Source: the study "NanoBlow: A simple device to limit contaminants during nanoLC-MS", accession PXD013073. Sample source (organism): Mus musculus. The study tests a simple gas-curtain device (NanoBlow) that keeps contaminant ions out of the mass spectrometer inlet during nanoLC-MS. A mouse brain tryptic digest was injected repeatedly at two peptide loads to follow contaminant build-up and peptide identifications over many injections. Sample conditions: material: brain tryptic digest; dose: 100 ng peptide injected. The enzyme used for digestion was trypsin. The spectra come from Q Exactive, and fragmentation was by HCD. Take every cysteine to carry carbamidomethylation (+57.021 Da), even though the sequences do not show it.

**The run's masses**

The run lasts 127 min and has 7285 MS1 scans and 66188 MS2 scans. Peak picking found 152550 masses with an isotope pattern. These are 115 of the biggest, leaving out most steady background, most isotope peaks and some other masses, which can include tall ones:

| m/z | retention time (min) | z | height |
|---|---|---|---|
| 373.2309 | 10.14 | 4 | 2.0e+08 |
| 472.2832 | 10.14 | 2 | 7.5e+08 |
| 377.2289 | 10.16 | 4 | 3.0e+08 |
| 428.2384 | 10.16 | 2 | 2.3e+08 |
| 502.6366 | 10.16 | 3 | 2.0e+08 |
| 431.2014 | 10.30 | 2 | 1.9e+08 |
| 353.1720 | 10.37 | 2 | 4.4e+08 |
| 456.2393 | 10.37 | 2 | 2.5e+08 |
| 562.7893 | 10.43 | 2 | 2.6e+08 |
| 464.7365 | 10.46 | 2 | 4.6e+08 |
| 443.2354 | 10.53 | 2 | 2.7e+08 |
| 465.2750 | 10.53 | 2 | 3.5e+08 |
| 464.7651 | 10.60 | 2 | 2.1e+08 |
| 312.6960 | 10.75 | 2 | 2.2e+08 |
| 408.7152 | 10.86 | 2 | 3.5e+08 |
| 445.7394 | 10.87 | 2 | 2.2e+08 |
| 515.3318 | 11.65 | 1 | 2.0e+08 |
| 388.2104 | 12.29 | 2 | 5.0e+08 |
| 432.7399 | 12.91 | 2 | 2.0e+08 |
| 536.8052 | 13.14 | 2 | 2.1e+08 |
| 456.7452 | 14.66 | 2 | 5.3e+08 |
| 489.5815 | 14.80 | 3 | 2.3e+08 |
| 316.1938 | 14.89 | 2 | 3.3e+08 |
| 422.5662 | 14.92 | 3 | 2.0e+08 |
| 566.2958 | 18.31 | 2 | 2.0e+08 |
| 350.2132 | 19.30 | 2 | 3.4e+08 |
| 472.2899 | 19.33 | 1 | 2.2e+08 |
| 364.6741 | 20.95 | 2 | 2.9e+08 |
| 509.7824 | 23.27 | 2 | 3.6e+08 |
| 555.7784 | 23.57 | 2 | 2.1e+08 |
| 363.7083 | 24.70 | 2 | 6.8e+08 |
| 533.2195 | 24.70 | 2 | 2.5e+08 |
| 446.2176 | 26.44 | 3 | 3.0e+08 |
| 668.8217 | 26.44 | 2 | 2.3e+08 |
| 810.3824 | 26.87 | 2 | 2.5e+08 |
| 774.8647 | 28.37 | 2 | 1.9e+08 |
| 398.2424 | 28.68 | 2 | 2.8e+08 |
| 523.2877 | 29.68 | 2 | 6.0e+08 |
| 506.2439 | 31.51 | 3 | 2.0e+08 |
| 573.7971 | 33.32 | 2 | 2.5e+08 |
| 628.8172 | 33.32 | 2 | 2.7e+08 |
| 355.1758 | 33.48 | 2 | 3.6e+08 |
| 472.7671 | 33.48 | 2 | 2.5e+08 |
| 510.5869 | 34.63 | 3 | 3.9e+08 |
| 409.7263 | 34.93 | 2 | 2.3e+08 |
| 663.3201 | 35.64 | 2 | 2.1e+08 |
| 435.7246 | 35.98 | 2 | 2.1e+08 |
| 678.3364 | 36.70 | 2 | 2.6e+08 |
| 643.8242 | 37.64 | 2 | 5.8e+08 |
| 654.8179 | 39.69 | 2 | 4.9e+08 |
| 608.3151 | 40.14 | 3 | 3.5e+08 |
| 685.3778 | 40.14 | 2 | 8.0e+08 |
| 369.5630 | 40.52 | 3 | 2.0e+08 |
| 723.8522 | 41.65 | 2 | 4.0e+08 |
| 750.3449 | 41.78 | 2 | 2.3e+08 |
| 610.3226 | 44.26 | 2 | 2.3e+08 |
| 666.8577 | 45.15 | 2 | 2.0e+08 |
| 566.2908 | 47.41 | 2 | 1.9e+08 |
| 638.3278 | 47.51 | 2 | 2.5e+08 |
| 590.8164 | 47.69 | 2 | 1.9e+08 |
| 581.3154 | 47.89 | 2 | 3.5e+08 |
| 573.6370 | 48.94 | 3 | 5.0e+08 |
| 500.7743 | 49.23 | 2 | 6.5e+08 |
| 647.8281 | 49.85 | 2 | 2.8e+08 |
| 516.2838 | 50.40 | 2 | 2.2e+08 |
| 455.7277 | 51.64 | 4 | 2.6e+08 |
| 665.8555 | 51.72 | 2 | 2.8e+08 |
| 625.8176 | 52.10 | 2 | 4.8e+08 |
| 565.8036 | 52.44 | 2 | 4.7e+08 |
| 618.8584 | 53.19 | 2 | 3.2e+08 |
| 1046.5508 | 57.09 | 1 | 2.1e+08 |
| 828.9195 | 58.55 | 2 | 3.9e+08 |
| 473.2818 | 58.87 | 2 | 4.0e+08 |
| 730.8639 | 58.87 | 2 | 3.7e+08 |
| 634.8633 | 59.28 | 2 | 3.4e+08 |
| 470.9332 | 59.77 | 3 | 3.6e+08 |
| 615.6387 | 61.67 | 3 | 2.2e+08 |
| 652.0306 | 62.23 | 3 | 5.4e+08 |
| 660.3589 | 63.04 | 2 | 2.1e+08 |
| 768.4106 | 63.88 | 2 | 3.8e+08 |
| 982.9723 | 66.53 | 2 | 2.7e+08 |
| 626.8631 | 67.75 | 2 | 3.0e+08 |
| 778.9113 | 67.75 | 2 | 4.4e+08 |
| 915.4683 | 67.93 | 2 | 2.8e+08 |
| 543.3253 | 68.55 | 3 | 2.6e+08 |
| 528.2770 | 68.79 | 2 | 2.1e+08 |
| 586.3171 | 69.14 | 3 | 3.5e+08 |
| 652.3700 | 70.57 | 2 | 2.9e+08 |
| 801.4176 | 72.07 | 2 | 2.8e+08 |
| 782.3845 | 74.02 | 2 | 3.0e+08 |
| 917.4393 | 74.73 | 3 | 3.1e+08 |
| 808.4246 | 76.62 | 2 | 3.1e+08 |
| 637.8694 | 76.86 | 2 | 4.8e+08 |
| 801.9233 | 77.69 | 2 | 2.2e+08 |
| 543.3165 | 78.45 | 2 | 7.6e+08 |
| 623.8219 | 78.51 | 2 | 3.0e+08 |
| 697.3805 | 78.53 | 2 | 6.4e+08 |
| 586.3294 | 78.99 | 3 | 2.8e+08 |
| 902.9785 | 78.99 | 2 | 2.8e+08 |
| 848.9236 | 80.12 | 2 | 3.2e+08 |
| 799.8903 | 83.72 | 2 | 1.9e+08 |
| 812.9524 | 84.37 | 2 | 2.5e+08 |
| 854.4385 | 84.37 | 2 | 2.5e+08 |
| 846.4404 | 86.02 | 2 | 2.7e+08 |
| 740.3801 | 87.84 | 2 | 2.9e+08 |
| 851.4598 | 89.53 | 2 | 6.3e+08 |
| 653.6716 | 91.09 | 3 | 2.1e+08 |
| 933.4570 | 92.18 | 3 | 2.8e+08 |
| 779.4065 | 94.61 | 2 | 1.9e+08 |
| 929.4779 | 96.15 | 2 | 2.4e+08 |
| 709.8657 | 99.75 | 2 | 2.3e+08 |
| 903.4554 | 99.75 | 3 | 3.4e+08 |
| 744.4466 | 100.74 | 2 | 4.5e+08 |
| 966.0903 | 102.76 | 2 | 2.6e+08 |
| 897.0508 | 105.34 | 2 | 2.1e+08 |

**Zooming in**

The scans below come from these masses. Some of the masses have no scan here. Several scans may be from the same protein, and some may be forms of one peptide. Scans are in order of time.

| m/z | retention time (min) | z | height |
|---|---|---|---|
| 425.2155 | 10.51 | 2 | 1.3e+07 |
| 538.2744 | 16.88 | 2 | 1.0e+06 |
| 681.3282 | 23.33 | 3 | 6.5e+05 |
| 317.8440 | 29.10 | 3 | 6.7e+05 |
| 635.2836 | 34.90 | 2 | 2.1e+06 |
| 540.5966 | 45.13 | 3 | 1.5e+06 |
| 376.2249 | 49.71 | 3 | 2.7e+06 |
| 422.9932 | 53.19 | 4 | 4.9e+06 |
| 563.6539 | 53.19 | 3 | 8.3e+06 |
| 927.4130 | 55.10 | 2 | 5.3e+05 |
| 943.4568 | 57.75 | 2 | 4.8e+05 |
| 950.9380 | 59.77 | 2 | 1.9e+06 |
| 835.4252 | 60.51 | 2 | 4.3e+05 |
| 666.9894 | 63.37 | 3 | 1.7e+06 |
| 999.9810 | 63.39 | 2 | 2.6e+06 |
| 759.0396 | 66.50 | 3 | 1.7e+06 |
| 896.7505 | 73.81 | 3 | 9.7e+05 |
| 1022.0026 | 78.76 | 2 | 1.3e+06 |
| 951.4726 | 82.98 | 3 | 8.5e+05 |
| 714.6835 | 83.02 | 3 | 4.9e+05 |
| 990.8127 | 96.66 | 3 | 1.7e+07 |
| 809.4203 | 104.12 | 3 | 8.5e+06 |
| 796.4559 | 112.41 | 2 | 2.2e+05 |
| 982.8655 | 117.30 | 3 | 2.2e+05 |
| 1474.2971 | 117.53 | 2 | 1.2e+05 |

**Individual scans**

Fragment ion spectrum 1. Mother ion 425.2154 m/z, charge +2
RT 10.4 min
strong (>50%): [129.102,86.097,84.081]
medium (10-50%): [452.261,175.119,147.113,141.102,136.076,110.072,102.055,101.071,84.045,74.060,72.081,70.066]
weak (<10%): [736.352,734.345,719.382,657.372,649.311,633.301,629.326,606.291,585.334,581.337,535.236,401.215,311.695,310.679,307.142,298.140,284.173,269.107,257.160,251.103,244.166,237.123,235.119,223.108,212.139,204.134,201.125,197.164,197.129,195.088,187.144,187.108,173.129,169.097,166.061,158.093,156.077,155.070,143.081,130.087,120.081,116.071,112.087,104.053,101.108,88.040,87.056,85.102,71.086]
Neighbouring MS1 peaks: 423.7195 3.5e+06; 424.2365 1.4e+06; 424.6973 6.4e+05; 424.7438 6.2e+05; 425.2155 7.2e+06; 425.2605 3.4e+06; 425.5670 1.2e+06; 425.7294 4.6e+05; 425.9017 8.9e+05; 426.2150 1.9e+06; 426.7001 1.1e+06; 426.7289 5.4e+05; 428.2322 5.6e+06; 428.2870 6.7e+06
Candidate: ISTATGDGK
Assignment confidence: possible, 60%
Other candidates: ELACEVK isolated at M+1 [unlikely, 10%]; anything else [unlikely, 30%]
Different peptides fit this precursor.
From: Guanine nucleotide-binding protein G(olf) subunit alpha (Gnal, Q8CGK7), if the peptide is right
Peak assignments for the leading candidate: imm. T = 74.060; imm. K-NH3 = 84.081; imm. L/I = 86.097; imm. D = 88.040; imm. K = 101.108; y1-H2O = 129.102; y1-NH3 = 130.087; y1 = 147.113; a2 = 173.129; y2-NH3 = 187.108; b2 = 201.125; y2 = 204.134; y7 = 649.311; y8 = 736.352

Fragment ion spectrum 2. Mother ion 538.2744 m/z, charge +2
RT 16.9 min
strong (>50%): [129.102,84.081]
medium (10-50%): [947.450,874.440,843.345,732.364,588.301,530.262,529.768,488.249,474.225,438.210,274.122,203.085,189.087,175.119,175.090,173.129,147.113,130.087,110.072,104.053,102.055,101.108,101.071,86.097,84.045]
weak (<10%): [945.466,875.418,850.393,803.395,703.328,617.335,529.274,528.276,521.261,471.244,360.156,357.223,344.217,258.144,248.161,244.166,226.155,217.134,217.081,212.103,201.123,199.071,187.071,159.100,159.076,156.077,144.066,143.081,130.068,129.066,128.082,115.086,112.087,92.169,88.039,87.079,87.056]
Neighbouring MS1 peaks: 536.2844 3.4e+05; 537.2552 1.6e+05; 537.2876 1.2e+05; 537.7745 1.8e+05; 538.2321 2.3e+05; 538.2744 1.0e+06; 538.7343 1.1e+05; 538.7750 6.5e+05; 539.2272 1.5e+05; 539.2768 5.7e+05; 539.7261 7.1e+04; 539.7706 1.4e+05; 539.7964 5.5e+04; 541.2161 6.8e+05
Candidate: KPFDPENTK
Assignment confidence: confident, 99%
From: Alpha-1-antitrypsin 1-5 (Serpina1e, Q00898)
Peak assignments: imm. E-H2O = 84.045; imm. K-NH3 = 84.081; imm. N = 87.056; imm. D = 88.039; a1 = 101.108; imm. E = 102.055; y1-H2O = 129.102; y1-NH3 = 130.087; y1 = 147.113; b2 = 226.155; y2 = 248.161; internal-PFD = 360.156; y8++ = 474.225; b4 = 488.249; precursor-H2O++ = 529.274; precursor-NH3++ = 529.768; y5 = 588.301; y6 = 703.328; y7 = 850.393; y8 = 947.450

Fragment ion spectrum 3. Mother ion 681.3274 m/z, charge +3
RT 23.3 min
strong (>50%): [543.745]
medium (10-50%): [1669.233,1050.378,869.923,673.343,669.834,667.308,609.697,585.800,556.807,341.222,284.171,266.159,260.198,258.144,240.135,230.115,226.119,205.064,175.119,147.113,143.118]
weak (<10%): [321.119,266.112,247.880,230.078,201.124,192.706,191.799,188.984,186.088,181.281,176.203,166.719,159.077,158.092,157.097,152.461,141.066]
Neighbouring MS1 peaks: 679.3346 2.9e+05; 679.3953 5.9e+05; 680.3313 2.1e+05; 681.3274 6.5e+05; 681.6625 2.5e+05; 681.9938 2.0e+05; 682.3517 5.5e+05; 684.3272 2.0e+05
Candidate: unknown

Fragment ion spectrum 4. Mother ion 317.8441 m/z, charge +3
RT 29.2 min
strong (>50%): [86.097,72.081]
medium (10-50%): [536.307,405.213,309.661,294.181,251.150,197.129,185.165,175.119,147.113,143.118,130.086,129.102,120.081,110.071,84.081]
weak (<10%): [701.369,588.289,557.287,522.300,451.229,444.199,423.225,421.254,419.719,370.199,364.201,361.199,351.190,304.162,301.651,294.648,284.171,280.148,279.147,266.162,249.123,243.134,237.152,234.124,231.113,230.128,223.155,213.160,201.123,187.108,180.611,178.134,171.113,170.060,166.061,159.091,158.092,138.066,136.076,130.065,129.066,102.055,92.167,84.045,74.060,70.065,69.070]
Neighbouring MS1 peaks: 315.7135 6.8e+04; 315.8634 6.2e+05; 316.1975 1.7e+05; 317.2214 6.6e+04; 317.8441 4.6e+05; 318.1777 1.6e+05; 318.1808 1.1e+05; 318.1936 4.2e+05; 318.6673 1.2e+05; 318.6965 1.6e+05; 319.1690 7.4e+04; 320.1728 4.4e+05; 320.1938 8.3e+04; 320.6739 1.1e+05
Candidate: LHLHFER
Assignment confidence: confident, 99%
From: Seizure 6-like protein 2 (Sez6l2, Q4V9Z5)
Peak assignments: imm. E-H2O = 84.045; imm. L/I = 86.097; imm. E = 102.055; imm. H = 110.071; imm. F = 120.081; y1-NH3 = 158.092; y1 = 175.119; a2 = 223.155; b2 = 251.150; y6+++ = 280.148; y4++ = 294.648; y2 = 304.162; y5++ = 351.190; y6++ = 419.719; y3 = 451.229; y4 = 588.289; y5 = 701.369

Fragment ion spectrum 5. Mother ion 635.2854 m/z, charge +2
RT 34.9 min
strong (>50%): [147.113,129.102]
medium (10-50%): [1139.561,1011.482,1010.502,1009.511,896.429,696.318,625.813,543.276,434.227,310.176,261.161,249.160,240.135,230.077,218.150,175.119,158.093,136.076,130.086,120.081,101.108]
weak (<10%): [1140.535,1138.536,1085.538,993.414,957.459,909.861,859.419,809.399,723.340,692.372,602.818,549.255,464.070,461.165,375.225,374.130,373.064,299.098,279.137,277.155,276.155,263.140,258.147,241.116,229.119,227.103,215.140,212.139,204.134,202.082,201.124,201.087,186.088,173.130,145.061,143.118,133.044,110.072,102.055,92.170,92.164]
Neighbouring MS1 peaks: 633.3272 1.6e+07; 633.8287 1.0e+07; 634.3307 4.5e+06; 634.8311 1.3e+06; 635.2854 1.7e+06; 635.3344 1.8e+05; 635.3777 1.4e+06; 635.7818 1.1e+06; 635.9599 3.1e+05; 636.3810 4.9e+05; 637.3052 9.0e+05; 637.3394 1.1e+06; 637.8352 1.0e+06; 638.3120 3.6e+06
Candidate: GSNDSIFDSEAK
Assignment confidence: confident, 99%
From: Cytoplasmic phosphatidylinositol transfer protein 1 (Pitpnc1, Q8K4R4)
Peak assignments: imm. K = 101.108; imm. E = 102.055; imm. F = 120.081; y1-H2O = 129.102; y1-NH3 = 130.086; b2 = 145.061; y1 = 147.113; y2-NH3 = 201.124; y2 = 218.150; b4 = 374.130; y4 = 434.227; b5 = 461.165; y5 = 549.255; y6 = 696.318; y7 = 809.399; y8 = 896.429; y9 = 1011.482

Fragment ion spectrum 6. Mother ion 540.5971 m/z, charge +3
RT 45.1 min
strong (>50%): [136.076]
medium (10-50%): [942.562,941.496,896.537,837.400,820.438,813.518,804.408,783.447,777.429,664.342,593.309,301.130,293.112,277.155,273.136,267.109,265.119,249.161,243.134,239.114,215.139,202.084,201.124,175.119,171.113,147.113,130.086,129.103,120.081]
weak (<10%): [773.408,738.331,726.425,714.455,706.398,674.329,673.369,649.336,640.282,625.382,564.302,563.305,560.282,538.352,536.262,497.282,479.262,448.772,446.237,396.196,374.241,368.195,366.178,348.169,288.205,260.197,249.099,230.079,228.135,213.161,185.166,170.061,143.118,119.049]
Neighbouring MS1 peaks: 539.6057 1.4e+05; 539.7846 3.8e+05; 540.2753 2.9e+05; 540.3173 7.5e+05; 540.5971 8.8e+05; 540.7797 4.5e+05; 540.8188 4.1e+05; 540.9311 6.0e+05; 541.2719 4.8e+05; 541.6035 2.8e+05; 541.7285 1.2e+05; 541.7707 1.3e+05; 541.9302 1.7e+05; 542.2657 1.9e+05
Candidate: YEDSNN[Deamidated]LGTSHLLR
Assignment confidence: possible, 55%
Other candidates: YEDSN[Deamidated]NLGTSHLLR [possible, 40%]
Same sequence; the site is what is uncertain.
From: Cytochrome b-c1 complex subunit 2, mitochondrial (Uqcrc2, Q9DB77)
Peak assignments for the leading candidate: imm. Y = 136.076; y1 = 175.119; a2 = 265.119; y2 = 288.205; b2 = 293.112; y8++ = 448.772; y9-H2O++ = 497.282; y4 = 538.352; y10++ = 563.305; y5 = 625.382; y12++ = 664.342; y6 = 726.425; y7 = 783.447; y8 = 896.537

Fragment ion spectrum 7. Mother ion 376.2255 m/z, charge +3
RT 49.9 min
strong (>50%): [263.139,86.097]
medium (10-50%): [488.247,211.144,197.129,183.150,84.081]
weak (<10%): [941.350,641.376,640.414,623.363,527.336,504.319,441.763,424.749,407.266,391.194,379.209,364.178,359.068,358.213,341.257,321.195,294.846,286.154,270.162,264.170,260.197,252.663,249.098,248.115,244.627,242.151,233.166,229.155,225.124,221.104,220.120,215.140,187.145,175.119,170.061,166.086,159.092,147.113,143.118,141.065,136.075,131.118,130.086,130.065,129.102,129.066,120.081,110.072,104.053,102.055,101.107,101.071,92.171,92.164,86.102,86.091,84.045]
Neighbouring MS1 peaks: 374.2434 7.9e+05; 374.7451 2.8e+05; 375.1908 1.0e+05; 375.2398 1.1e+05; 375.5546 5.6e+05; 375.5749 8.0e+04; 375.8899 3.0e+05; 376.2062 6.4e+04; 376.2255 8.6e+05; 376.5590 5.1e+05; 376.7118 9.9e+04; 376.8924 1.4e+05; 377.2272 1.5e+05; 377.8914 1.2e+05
Candidate: FPQLHPFLK
Assignment confidence: probable, 90%
From: Vomeronasal 2, receptor 82 (Vmn2r82, A0A3B2WCJ4)
Peak assignments: imm. Q-NH3 = 84.045; imm. K-NH3 = 84.081; imm. L/I = 86.097; imm. Q = 101.071; imm. K = 101.107; imm. H = 110.072; imm. F = 120.081; y1-H2O = 129.102; y1-NH3 = 130.086; y1 = 147.113; y4++ = 252.663; y2 = 260.197; y7+++ = 294.846; y5++ = 321.195; internal-PFL = 358.213; internal-QLH = 379.209; y3 = 407.266; y7++ = 441.763; y4 = 504.319; y5 = 641.376

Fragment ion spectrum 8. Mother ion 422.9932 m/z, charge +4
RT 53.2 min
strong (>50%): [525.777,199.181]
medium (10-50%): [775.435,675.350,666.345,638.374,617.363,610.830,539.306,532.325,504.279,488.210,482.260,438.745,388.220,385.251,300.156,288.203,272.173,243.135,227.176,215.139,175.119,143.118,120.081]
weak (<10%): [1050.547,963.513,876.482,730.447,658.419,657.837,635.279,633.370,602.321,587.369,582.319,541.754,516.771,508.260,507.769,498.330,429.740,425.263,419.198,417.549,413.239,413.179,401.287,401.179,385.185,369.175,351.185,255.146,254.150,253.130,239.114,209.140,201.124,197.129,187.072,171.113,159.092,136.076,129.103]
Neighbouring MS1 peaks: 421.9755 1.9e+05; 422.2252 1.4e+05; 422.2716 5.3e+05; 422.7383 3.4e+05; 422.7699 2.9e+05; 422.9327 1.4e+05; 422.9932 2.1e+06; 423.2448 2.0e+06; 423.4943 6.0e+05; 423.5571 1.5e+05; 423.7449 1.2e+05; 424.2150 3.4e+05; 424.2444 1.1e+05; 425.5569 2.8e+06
Candidate: LLLEGISSTHVNHLR
Assignment confidence: confident, 99%
From: Endophilin-B2 (Sh3glb2, Q8R3V5)
Peak assignments: internal-GI-CO = 143.118; internal-GI = 171.113; y1 = 175.119; internal-EG = 187.072; a2 = 199.181; internal-IS = 201.124; internal-LE-CO = 215.139; b2 = 227.176; internal-TH = 239.114; internal-LE = 243.135; y2 = 288.203; internal-LEG = 300.156; y6++ = 388.220; internal-SSTH = 413.179; internal-LLEG = 413.239; y3 = 425.263; y7-H2O++ = 429.740; y7++ = 438.745; y8++ = 482.260; y9-H2O++ = 516.771; y9++ = 525.777; y4 = 539.306; y10++ = 582.319; y11-NH3++ = 602.321; y11++ = 610.830; y5 = 638.374; y12-H2O++ = 666.345; y12++ = 675.350; y6 = 775.435; y7 = 876.482; y8 = 963.513; y9 = 1050.547

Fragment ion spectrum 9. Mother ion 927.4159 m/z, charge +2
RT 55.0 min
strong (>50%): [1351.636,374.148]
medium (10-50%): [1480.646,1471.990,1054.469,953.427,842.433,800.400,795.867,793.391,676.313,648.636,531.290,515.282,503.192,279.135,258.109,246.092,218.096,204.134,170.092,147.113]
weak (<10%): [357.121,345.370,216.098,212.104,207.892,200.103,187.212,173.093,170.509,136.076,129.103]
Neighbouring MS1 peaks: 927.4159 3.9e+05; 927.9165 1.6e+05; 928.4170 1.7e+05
Candidate: NMQEPSLTCFDQAQGK
Assignment confidence: confident, 99%
From: Regulator of G-protein signaling 8 (Rgs8, Q8BXT1)
Peak assignments: y1-H2O = 129.103; y1 = 147.113; internal-QA = 200.103; y2 = 204.134; a2 = 218.096; b2 = 246.092; internal-QE = 258.109; b3-NH3 = 357.121; b3 = 374.148; b4 = 503.192; y5 = 531.290; y12++ = 676.313; y7 = 793.391; y14-H2O++ = 795.867; y8 = 953.427; y9 = 1054.469; y12 = 1351.636; y13 = 1480.646

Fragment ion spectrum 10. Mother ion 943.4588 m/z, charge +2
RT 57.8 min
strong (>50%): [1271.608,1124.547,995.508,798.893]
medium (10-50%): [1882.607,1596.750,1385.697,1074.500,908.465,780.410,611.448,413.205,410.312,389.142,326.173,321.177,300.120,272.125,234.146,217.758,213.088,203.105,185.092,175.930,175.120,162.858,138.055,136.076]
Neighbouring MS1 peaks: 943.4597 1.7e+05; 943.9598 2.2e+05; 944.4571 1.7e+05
Candidate: TTSPDLFESQSLTSASSK
Assignment confidence: confident, 99%
From: Epsin-2 (Epn2, Q8CHU3)
Peak assignments: b2-H2O = 185.092; b2 = 203.105; internal-PD = 213.088; y2 = 234.146; b3-H2O = 272.125; internal-SPD = 300.120; y3 = 321.177; internal-PDL = 326.173; internal-SPDL = 413.205; y8 = 780.410; y15++ = 798.893; y9 = 908.465; y10 = 995.508; y11 = 1124.547; y12 = 1271.608; y15 = 1596.750

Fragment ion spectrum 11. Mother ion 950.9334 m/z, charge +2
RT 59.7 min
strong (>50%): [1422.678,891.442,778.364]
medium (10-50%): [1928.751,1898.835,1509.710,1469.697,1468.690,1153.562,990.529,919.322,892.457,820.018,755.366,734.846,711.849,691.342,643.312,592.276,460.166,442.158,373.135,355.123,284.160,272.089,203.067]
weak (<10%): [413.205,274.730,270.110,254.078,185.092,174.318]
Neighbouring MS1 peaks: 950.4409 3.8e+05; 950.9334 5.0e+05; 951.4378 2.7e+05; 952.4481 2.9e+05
Candidate: DSSTSPGDYVLSVSENSR isolated at M+1
Assignment confidence: probable, 90%
From: Adapter molecule crk (Crk, Q64010)
Peak assignments: internal-SP = 185.092; b2 = 203.067; internal-PGD = 270.110; b3-H2O = 272.089; b4-H2O = 373.135; b5-H2O = 460.166; y5 = 592.276; y6 = 691.342; y13++ = 711.849; y14++ = 755.366; y7 = 778.364; y8 = 891.442; y9 = 990.529; y10 = 1153.562; y13 = 1422.678; y14 = 1509.710

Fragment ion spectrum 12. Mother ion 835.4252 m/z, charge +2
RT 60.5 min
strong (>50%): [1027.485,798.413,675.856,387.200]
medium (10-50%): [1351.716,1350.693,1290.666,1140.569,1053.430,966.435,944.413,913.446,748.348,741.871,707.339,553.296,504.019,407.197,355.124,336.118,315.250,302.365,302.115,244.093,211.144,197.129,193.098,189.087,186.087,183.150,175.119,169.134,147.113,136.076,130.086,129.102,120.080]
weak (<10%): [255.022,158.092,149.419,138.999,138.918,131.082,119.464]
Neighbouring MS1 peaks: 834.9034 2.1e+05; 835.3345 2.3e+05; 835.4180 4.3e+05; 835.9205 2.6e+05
Candidate: TSMPLLNDPQSVPDR
Assignment confidence: confident, 99%
From: Diacylglycerol kinase iota (Dgki, D3YWQ0)
Peak assignments: y1-NH3 = 158.092; internal-VP-CO = 169.134; y1 = 175.119; internal-PL-CO = 183.150; b2 = 189.087; internal-VP = 197.129; internal-PL = 211.144; b3-H2O = 302.115; y3 = 387.200; internal-PLLND = 553.296; y12++ = 675.856; y7 = 798.413; y8 = 913.446; y9 = 1027.485; y10 = 1140.569; y12 = 1350.693

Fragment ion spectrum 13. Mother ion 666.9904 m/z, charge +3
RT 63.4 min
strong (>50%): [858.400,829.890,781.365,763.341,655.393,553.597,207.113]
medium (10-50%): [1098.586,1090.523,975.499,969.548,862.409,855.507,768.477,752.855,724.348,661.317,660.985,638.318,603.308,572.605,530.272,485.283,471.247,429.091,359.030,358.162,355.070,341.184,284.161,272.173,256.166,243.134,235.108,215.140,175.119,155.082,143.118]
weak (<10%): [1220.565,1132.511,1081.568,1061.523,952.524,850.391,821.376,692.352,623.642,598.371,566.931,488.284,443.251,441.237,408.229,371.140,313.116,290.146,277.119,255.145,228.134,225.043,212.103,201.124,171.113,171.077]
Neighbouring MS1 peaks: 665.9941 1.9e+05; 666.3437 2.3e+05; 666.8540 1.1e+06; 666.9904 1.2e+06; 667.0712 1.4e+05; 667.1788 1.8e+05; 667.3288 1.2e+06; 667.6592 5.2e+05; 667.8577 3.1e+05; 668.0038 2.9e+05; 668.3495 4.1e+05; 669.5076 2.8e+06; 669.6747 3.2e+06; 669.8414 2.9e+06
Candidate: [Acetyl]-AGLGPGGGDSEGGPRPLFCR
Assignment confidence: confident, 99%
From: Protein kinase C gamma type (Prkcg, P63318)
Peak assignments: b2 = 171.077; y1 = 175.119; internal-GPG = 212.103; internal-GLG = 228.134; a3 = 256.166; b3 = 284.161; b4 = 341.184; y17+++ = 572.605; y11++ = 638.318; precursor-H2O+++ = 660.985; precursor-NH3+++ = 661.317; y5 = 692.352; y13++ = 724.348; y14++ = 752.855; y15++ = 781.365; y16-NH3++ = 821.376; y16++ = 829.890; y17++ = 858.400

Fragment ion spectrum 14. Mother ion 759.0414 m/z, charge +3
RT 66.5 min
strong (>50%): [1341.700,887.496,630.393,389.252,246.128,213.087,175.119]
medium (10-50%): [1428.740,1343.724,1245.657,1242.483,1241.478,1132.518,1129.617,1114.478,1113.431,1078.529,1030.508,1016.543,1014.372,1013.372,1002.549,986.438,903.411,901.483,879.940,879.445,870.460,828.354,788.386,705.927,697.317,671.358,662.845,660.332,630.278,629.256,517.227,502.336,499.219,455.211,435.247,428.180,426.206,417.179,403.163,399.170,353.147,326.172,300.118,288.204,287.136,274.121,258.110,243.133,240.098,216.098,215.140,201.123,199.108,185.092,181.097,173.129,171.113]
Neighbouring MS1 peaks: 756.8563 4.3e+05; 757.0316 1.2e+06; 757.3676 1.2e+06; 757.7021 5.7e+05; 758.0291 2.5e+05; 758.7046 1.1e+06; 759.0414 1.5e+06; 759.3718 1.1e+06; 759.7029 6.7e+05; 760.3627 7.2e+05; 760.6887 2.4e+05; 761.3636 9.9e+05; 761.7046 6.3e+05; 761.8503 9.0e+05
Candidate: AAMTEHYVTQLELQDLQER
Assignment confidence: probable, 90%
From: Nesprin-1 (Syne1, Q6ZWR6)
Peak assignments: y1 = 175.119; a3 = 246.128; b3 = 274.121; y2-NH3 = 287.136; y5 = 660.332; y6 = 788.386; y7 = 901.483; b8 = 903.411; b9-H2O = 986.438; y8 = 1030.508; b10-H2O = 1114.478; b10 = 1132.518
Probable co-eluting peptide: ETTGGAPTMSPDLEQEQLTIR, charge 3, m/z 758.70; its peaks: y2 = 288.204; y3 = 389.252; y4 = 502.336; b6 = 517.227; y5 = 630.393; y7 = 887.496; y8 = 1016.543; y9 = 1129.617; y11 = 1341.700; y12 = 1428.740

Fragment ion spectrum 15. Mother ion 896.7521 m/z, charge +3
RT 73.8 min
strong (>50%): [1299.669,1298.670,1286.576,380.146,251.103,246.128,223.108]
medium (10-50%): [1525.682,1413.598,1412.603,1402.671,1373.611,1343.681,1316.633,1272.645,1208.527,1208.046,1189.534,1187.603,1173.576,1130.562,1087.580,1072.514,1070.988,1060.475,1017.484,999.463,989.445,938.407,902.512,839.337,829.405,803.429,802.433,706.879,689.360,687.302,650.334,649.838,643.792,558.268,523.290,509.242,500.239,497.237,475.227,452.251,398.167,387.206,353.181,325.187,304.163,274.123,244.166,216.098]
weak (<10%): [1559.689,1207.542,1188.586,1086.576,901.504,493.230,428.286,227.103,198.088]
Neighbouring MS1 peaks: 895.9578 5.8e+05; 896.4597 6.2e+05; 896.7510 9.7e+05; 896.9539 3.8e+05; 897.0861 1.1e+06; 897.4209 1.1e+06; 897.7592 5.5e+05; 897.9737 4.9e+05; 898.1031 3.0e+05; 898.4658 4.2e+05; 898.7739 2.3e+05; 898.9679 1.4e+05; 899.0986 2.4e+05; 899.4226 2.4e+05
Candidate: ATFHTPFSQLGQSPEACSSYTFPK
Assignment confidence: probable, 90%
From: Enoyl-CoA delta isomerase 2 (Eci2, Q9WUR2)
Peak assignments: y2 = 244.166; b9-H2O++ = 500.239; b9++ = 509.242; b5 = 558.268; y11++ = 643.792; y12++ = 687.302; y7 = 829.405; y8 = 989.445; b9-H2O = 999.463; b9 = 1017.484; y9 = 1060.475; b10 = 1130.562; b11 = 1187.603; y10 = 1189.534; y11 = 1286.576; y12 = 1373.611; b13 = 1402.671

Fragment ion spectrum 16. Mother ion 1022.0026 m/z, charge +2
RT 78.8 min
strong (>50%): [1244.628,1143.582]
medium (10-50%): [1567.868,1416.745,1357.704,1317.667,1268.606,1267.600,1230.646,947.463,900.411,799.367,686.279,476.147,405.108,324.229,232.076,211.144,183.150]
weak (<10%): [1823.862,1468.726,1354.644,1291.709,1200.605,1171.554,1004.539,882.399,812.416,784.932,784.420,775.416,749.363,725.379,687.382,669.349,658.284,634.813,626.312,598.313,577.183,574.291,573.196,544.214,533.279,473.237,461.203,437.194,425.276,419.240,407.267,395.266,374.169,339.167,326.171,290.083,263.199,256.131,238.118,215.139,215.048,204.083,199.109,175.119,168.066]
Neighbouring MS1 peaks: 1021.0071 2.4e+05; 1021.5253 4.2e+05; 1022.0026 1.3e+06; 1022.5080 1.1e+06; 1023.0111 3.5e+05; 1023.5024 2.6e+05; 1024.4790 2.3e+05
Candidate: ACEDPLITPVPTSENPFR
Assignment confidence: confident, 99%
From: Guanine nucleotide-binding protein G(I)/G(S)/G(O) subunit gamma-3 (Gng3, P63216)
Peak assignments: y1 = 175.119; internal-PL-CO = 183.150; internal-TP = 199.109; a2 = 204.083; internal-PL = 211.144; internal-IT = 215.139; b2 = 232.076; internal-CE = 290.083; internal-PLI = 324.229; internal-DPL = 326.171; internal-CED = 405.108; y3 = 419.240; internal-PLIT = 425.276; b4 = 476.147; y4 = 533.279; b5 = 573.196; a6 = 658.284; b6 = 686.279; y6 = 749.363; y14-H2O++ = 775.416; y14++ = 784.420; b7 = 799.367; b8-H2O = 882.399; b8 = 900.411; y8 = 947.463; y10 = 1143.582; y11 = 1244.628; y12 = 1357.704; y14 = 1567.868

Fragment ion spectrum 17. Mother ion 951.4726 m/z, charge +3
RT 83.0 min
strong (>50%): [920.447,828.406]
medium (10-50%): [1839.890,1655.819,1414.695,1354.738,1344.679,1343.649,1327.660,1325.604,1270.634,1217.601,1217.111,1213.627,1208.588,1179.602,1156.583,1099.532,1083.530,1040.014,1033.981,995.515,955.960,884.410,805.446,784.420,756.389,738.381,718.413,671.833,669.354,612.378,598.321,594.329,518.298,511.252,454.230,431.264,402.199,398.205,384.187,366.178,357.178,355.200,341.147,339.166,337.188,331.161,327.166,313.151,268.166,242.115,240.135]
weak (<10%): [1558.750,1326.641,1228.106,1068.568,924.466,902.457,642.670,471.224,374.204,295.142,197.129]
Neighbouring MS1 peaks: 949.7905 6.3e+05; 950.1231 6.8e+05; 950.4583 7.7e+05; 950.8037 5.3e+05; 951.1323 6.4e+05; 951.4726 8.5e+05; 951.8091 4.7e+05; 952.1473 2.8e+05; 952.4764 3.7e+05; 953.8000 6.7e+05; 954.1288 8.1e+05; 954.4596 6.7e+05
Candidate: TPQERAQQAGDPDLAAYLESRQNYK isolated at M+3
Assignment confidence: unlikely, 30%
Other candidates: TPQERAQQ[Deamidated]AGDPDLAAYLESRQNYK isolated at M+2 [unlikely, 10%]; TPQERAQ[Deamidated]QAGDPDLAAYLESRQNYK isolated at M+2 [unlikely, 10%]; anything else [possible, 50%]
A deamidated peptide is hard to tell from a heavier isotope of the unmodified one.
From: Diacylglycerol kinase iota (Dgki, D3YWQ0), if the peptide is right
Peak assignments for the leading candidate: b3 = 327.166; y6++ = 398.205; y11++ = 671.833; y16++ = 920.447; y7 = 924.466; y17++ = 955.960; b23++ = 1270.634; b24-NH3++ = 1343.649; y16 = 1839.890

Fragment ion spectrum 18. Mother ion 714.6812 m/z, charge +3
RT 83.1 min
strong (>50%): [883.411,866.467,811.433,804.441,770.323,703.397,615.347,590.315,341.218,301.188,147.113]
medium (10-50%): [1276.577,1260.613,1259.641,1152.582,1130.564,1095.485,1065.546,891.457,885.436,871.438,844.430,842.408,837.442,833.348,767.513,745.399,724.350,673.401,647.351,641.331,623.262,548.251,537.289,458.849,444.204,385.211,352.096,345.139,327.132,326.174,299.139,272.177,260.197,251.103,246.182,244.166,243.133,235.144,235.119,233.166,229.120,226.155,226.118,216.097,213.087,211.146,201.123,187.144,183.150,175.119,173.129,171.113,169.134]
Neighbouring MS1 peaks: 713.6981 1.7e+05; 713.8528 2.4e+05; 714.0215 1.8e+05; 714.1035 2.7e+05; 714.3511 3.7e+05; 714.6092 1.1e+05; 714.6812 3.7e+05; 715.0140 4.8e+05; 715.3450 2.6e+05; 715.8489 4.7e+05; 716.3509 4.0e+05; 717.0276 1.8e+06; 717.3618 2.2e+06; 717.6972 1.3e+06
Candidate: PHLCDFIETYYLSEQVK
Assignment confidence: confident, 99%
From: Ferritin heavy chain (Fth1, P09528)
Peak assignments: y1 = 147.113; b2 = 235.119; y2 = 246.182; internal-SEQ-H2O = 327.132; internal-SEQ = 345.139; b9-H2O++ = 548.251; y5 = 590.315; b5 = 623.262; y6 = 703.397; b6 = 770.323; y7 = 866.467; b7 = 883.411; b9-H2O = 1095.485; y9 = 1130.564; b10 = 1276.577

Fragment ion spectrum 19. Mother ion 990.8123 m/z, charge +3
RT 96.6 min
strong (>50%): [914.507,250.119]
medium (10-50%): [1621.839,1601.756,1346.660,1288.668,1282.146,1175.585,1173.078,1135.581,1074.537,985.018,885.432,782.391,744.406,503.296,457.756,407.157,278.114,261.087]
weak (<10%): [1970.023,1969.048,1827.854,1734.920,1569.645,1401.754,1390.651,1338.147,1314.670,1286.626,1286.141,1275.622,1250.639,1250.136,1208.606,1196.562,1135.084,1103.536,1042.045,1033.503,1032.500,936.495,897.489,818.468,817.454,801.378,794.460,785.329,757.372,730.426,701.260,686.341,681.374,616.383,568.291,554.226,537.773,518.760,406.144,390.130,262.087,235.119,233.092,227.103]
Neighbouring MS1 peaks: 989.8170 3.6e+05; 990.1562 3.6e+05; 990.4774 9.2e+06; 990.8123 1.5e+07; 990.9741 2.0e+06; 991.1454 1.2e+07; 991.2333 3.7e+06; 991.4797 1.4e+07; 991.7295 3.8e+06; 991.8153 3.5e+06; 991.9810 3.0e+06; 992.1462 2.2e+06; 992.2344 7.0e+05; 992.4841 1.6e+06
Candidate: NYEFM[Oxidation]WNPHLGYILTCPSNLGTGLR isolated at M+1
Assignment confidence: probable, 90%
From: Creatine kinase B-type (Ckb, Q04447)
Peak assignments: internal-PH = 235.119; a2 = 250.119; b2-NH3 = 261.087; internal-TC = 262.087; b2 = 278.114; b3-NH3 = 390.130; b3 = 407.157; y9++ = 457.756; y5 = 503.296; y10++ = 537.773; b4 = 554.226; internal-PHLGY = 568.291; y6 = 616.383; internal-PHLGYI = 681.374; b5 = 701.260; y7 = 730.426; y8 = 817.454; y9-NH3 = 897.489; y9 = 914.507; y17++ = 936.495; y18++ = 985.018; y19++ = 1042.045; y10 = 1074.537; y20++ = 1135.084; y20++ isotope = 1135.581; y11 = 1175.585; y21++ = 1208.606; y22-CH4SO++ = 1250.136; y22-CH4SO++ isotope = 1250.639; y22++ = 1282.146; y12 = 1288.668; y23-NH3++ = 1338.147; y23++ = 1346.660; y13 = 1401.754; y15 = 1621.839; y16 = 1734.920; y18 = 1969.048

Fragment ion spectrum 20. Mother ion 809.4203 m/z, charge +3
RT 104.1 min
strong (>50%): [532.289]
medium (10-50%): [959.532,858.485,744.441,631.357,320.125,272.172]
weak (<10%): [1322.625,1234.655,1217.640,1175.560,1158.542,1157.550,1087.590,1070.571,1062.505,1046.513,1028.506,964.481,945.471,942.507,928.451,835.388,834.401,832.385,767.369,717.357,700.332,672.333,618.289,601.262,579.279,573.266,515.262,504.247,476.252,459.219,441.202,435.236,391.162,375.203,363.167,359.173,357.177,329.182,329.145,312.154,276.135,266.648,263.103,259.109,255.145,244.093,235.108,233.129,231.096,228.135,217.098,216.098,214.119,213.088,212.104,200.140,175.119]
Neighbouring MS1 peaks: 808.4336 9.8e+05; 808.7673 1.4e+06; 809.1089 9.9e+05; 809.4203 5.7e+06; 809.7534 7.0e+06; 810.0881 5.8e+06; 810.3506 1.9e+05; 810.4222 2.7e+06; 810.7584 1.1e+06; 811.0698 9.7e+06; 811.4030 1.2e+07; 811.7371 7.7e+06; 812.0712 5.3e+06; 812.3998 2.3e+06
Candidate: ASGLRGKSSGAGSTSDAYTVIQVGR isolated at M+1
Assignment confidence: possible, 50%
Other candidates: ASGLRGKSSGAGSTSDAYTVIQ[Deamidated]VGR [unlikely, 10%]; anything else [possible, 40%]
A deamidated peptide is hard to tell from a heavier isotope of the unmodified one.
From: Rab11 family-interacting protein 5 (Rab11fip5, Q8R361), if the peptide is right
Peak assignments for the leading candidate: y1 = 175.119; b3 = 216.098; b4 = 329.182; b14 = 1217.640

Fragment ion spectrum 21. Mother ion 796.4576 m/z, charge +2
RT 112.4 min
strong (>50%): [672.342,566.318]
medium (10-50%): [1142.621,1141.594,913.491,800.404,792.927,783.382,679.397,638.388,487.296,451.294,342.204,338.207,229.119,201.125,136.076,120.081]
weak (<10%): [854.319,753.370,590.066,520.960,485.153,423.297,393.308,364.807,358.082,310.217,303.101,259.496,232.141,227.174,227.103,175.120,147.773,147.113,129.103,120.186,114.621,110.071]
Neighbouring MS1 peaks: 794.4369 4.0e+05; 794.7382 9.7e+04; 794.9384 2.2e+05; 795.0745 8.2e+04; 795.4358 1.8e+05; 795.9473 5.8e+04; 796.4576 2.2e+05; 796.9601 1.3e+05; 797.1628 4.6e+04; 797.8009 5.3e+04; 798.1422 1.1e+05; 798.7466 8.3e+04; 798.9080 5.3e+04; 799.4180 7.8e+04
Candidate: [Gln->pyro-Glu]-QLLLDILQPQQSGR
Assignment confidence: probable, 90%
From: Phosphorylase b kinase regulatory subunit beta (Phkb, Q7TSH2)
Peak assignments: y1 = 175.120; internal-LD-CO = 201.125; internal-LL = 227.174; internal-LD = 229.119; y2 = 232.141; a3 = 310.217; b3 = 338.207; internal-LLD = 342.204; a4 = 423.297; b4 = 451.294; b5 = 566.318; y6 = 672.342; b6 = 679.397; y7-NH3 = 783.382; y7 = 800.404; y8 = 913.491; y10 = 1141.594

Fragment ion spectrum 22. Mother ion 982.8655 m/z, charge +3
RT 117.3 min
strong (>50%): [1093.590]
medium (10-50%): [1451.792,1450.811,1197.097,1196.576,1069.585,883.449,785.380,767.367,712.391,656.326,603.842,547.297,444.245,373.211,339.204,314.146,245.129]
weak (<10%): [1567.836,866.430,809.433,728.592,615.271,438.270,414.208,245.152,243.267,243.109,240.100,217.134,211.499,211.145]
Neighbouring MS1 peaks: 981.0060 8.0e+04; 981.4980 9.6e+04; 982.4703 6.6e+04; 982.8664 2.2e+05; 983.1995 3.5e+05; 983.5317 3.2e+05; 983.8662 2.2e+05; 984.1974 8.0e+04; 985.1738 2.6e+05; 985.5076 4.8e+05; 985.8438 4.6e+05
Candidate: GGQAVDSGIPLLSVSDPFIPLQVPDAPEK
Assignment confidence: probable, 90%
From: AP2-associated protein kinase 1 (Aak1, Q3UHJ0)
Peak assignments: internal-IP = 211.145; internal-PF-CO = 217.134; b3 = 243.109; internal-PF = 245.129; b4 = 314.146; internal-PLQ = 339.204; y3 = 373.211; internal-PLQV = 438.270; y4 = 444.245; y10++ = 547.297; y11++ = 603.842; b7 = 615.271; y6 = 656.326; b9-H2O = 767.367; b9 = 785.380; y8-NH3 = 866.430; y8 = 883.449; y10 = 1093.590; y13 = 1450.811

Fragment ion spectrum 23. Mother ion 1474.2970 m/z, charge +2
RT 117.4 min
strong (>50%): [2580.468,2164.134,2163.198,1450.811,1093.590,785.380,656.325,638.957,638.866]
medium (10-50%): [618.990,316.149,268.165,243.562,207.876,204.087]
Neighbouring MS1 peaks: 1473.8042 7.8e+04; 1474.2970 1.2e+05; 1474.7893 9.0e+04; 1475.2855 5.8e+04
Candidate: GGQAVDSGIPLLSVSDPFIPLQVPDAPEK isolated at M+1
Assignment confidence: possible, 60%
Other candidates: anything else [possible, 40%]
From: AP2-associated protein kinase 1 (Aak1, Q3UHJ0), if the peptide is right
Peak assignments: internal-GIP = 268.165; y6 = 656.325; b9 = 785.380; y10 = 1093.590; y13 = 1450.811

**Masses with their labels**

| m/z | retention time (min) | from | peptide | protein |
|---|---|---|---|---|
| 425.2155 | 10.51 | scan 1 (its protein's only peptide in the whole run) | ISTATGDGK (uncertain) | Gnal, if the peptide is right (rests on one peptide) |
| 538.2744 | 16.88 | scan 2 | KPFDPENTK | Serpina1e |
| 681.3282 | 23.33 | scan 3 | unknown | - |
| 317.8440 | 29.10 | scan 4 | LHLHFER | Sez6l2 |
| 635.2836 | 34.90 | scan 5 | GSNDSIFDSEAK | Pitpnc1 |
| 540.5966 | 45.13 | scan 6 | YEDSNN[Deamidated]LGTSHLLR (site uncertain) | Uqcrc2 |
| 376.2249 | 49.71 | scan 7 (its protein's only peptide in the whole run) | FPQLHPFLK | Vmn2r82 (rests on one peptide) |
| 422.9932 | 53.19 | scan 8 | LLLEGISSTHVNHLR | Sh3glb2 |
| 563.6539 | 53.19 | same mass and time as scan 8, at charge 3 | LLLEGISSTHVNHLR | Sh3glb2 |
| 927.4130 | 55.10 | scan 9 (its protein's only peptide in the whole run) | NMQEPSLTCFDQAQGK | Rgs8 (rests on one peptide) |
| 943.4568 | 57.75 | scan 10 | TTSPDLFESQSLTSASSK | Epn2 |
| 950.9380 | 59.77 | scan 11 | DSSTSPGDYVLSVSENSR isolated at M+1 | Crk |
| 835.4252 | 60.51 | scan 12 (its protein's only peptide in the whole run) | TSMPLLNDPQSVPDR | Dgki (rests on one peptide) |
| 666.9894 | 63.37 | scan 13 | [Acetyl]-AGLGPGGGDSEGGPRPLFCR | Prkcg |
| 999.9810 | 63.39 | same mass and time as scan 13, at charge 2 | [Acetyl]-AGLGPGGGDSEGGPRPLFCR | Prkcg |
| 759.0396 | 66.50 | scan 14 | AAMTEHYVTQLELQDLQER | Syne1 |
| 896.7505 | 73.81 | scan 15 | ATFHTPFSQLGQSPEACSSYTFPK | Eci2 |
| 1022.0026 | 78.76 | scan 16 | ACEDPLITPVPTSENPFR | Gng3 |
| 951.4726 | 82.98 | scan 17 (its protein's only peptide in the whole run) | TPQERAQQAGDPDLAAYLESRQNYK isolated at M+3 (only a guess) | Dgki, if the peptide is right (rests on one peptide) |
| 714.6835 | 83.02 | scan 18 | PHLCDFIETYYLSEQVK | Fth1 |
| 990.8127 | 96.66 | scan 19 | NYEFM[Oxidation]WNPHLGYILTCPSNLGTGLR isolated at M+1 | Ckb |
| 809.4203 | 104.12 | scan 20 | ASGLRGKSSGAGSTSDAYTVIQVGR isolated at M+1 (only a guess) | Rab11fip5, if the peptide is right |
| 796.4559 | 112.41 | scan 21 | [Gln->pyro-Glu]-QLLLDILQPQQSGR | Phkb |
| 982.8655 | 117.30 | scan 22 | GGQAVDSGIPLLSVSDPFIPLQVPDAPEK | Aak1 |
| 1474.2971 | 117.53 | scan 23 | GGQAVDSGIPLLSVSDPFIPLQVPDAPEK isolated at M+1 (uncertain) | Aak1, if the peptide is right |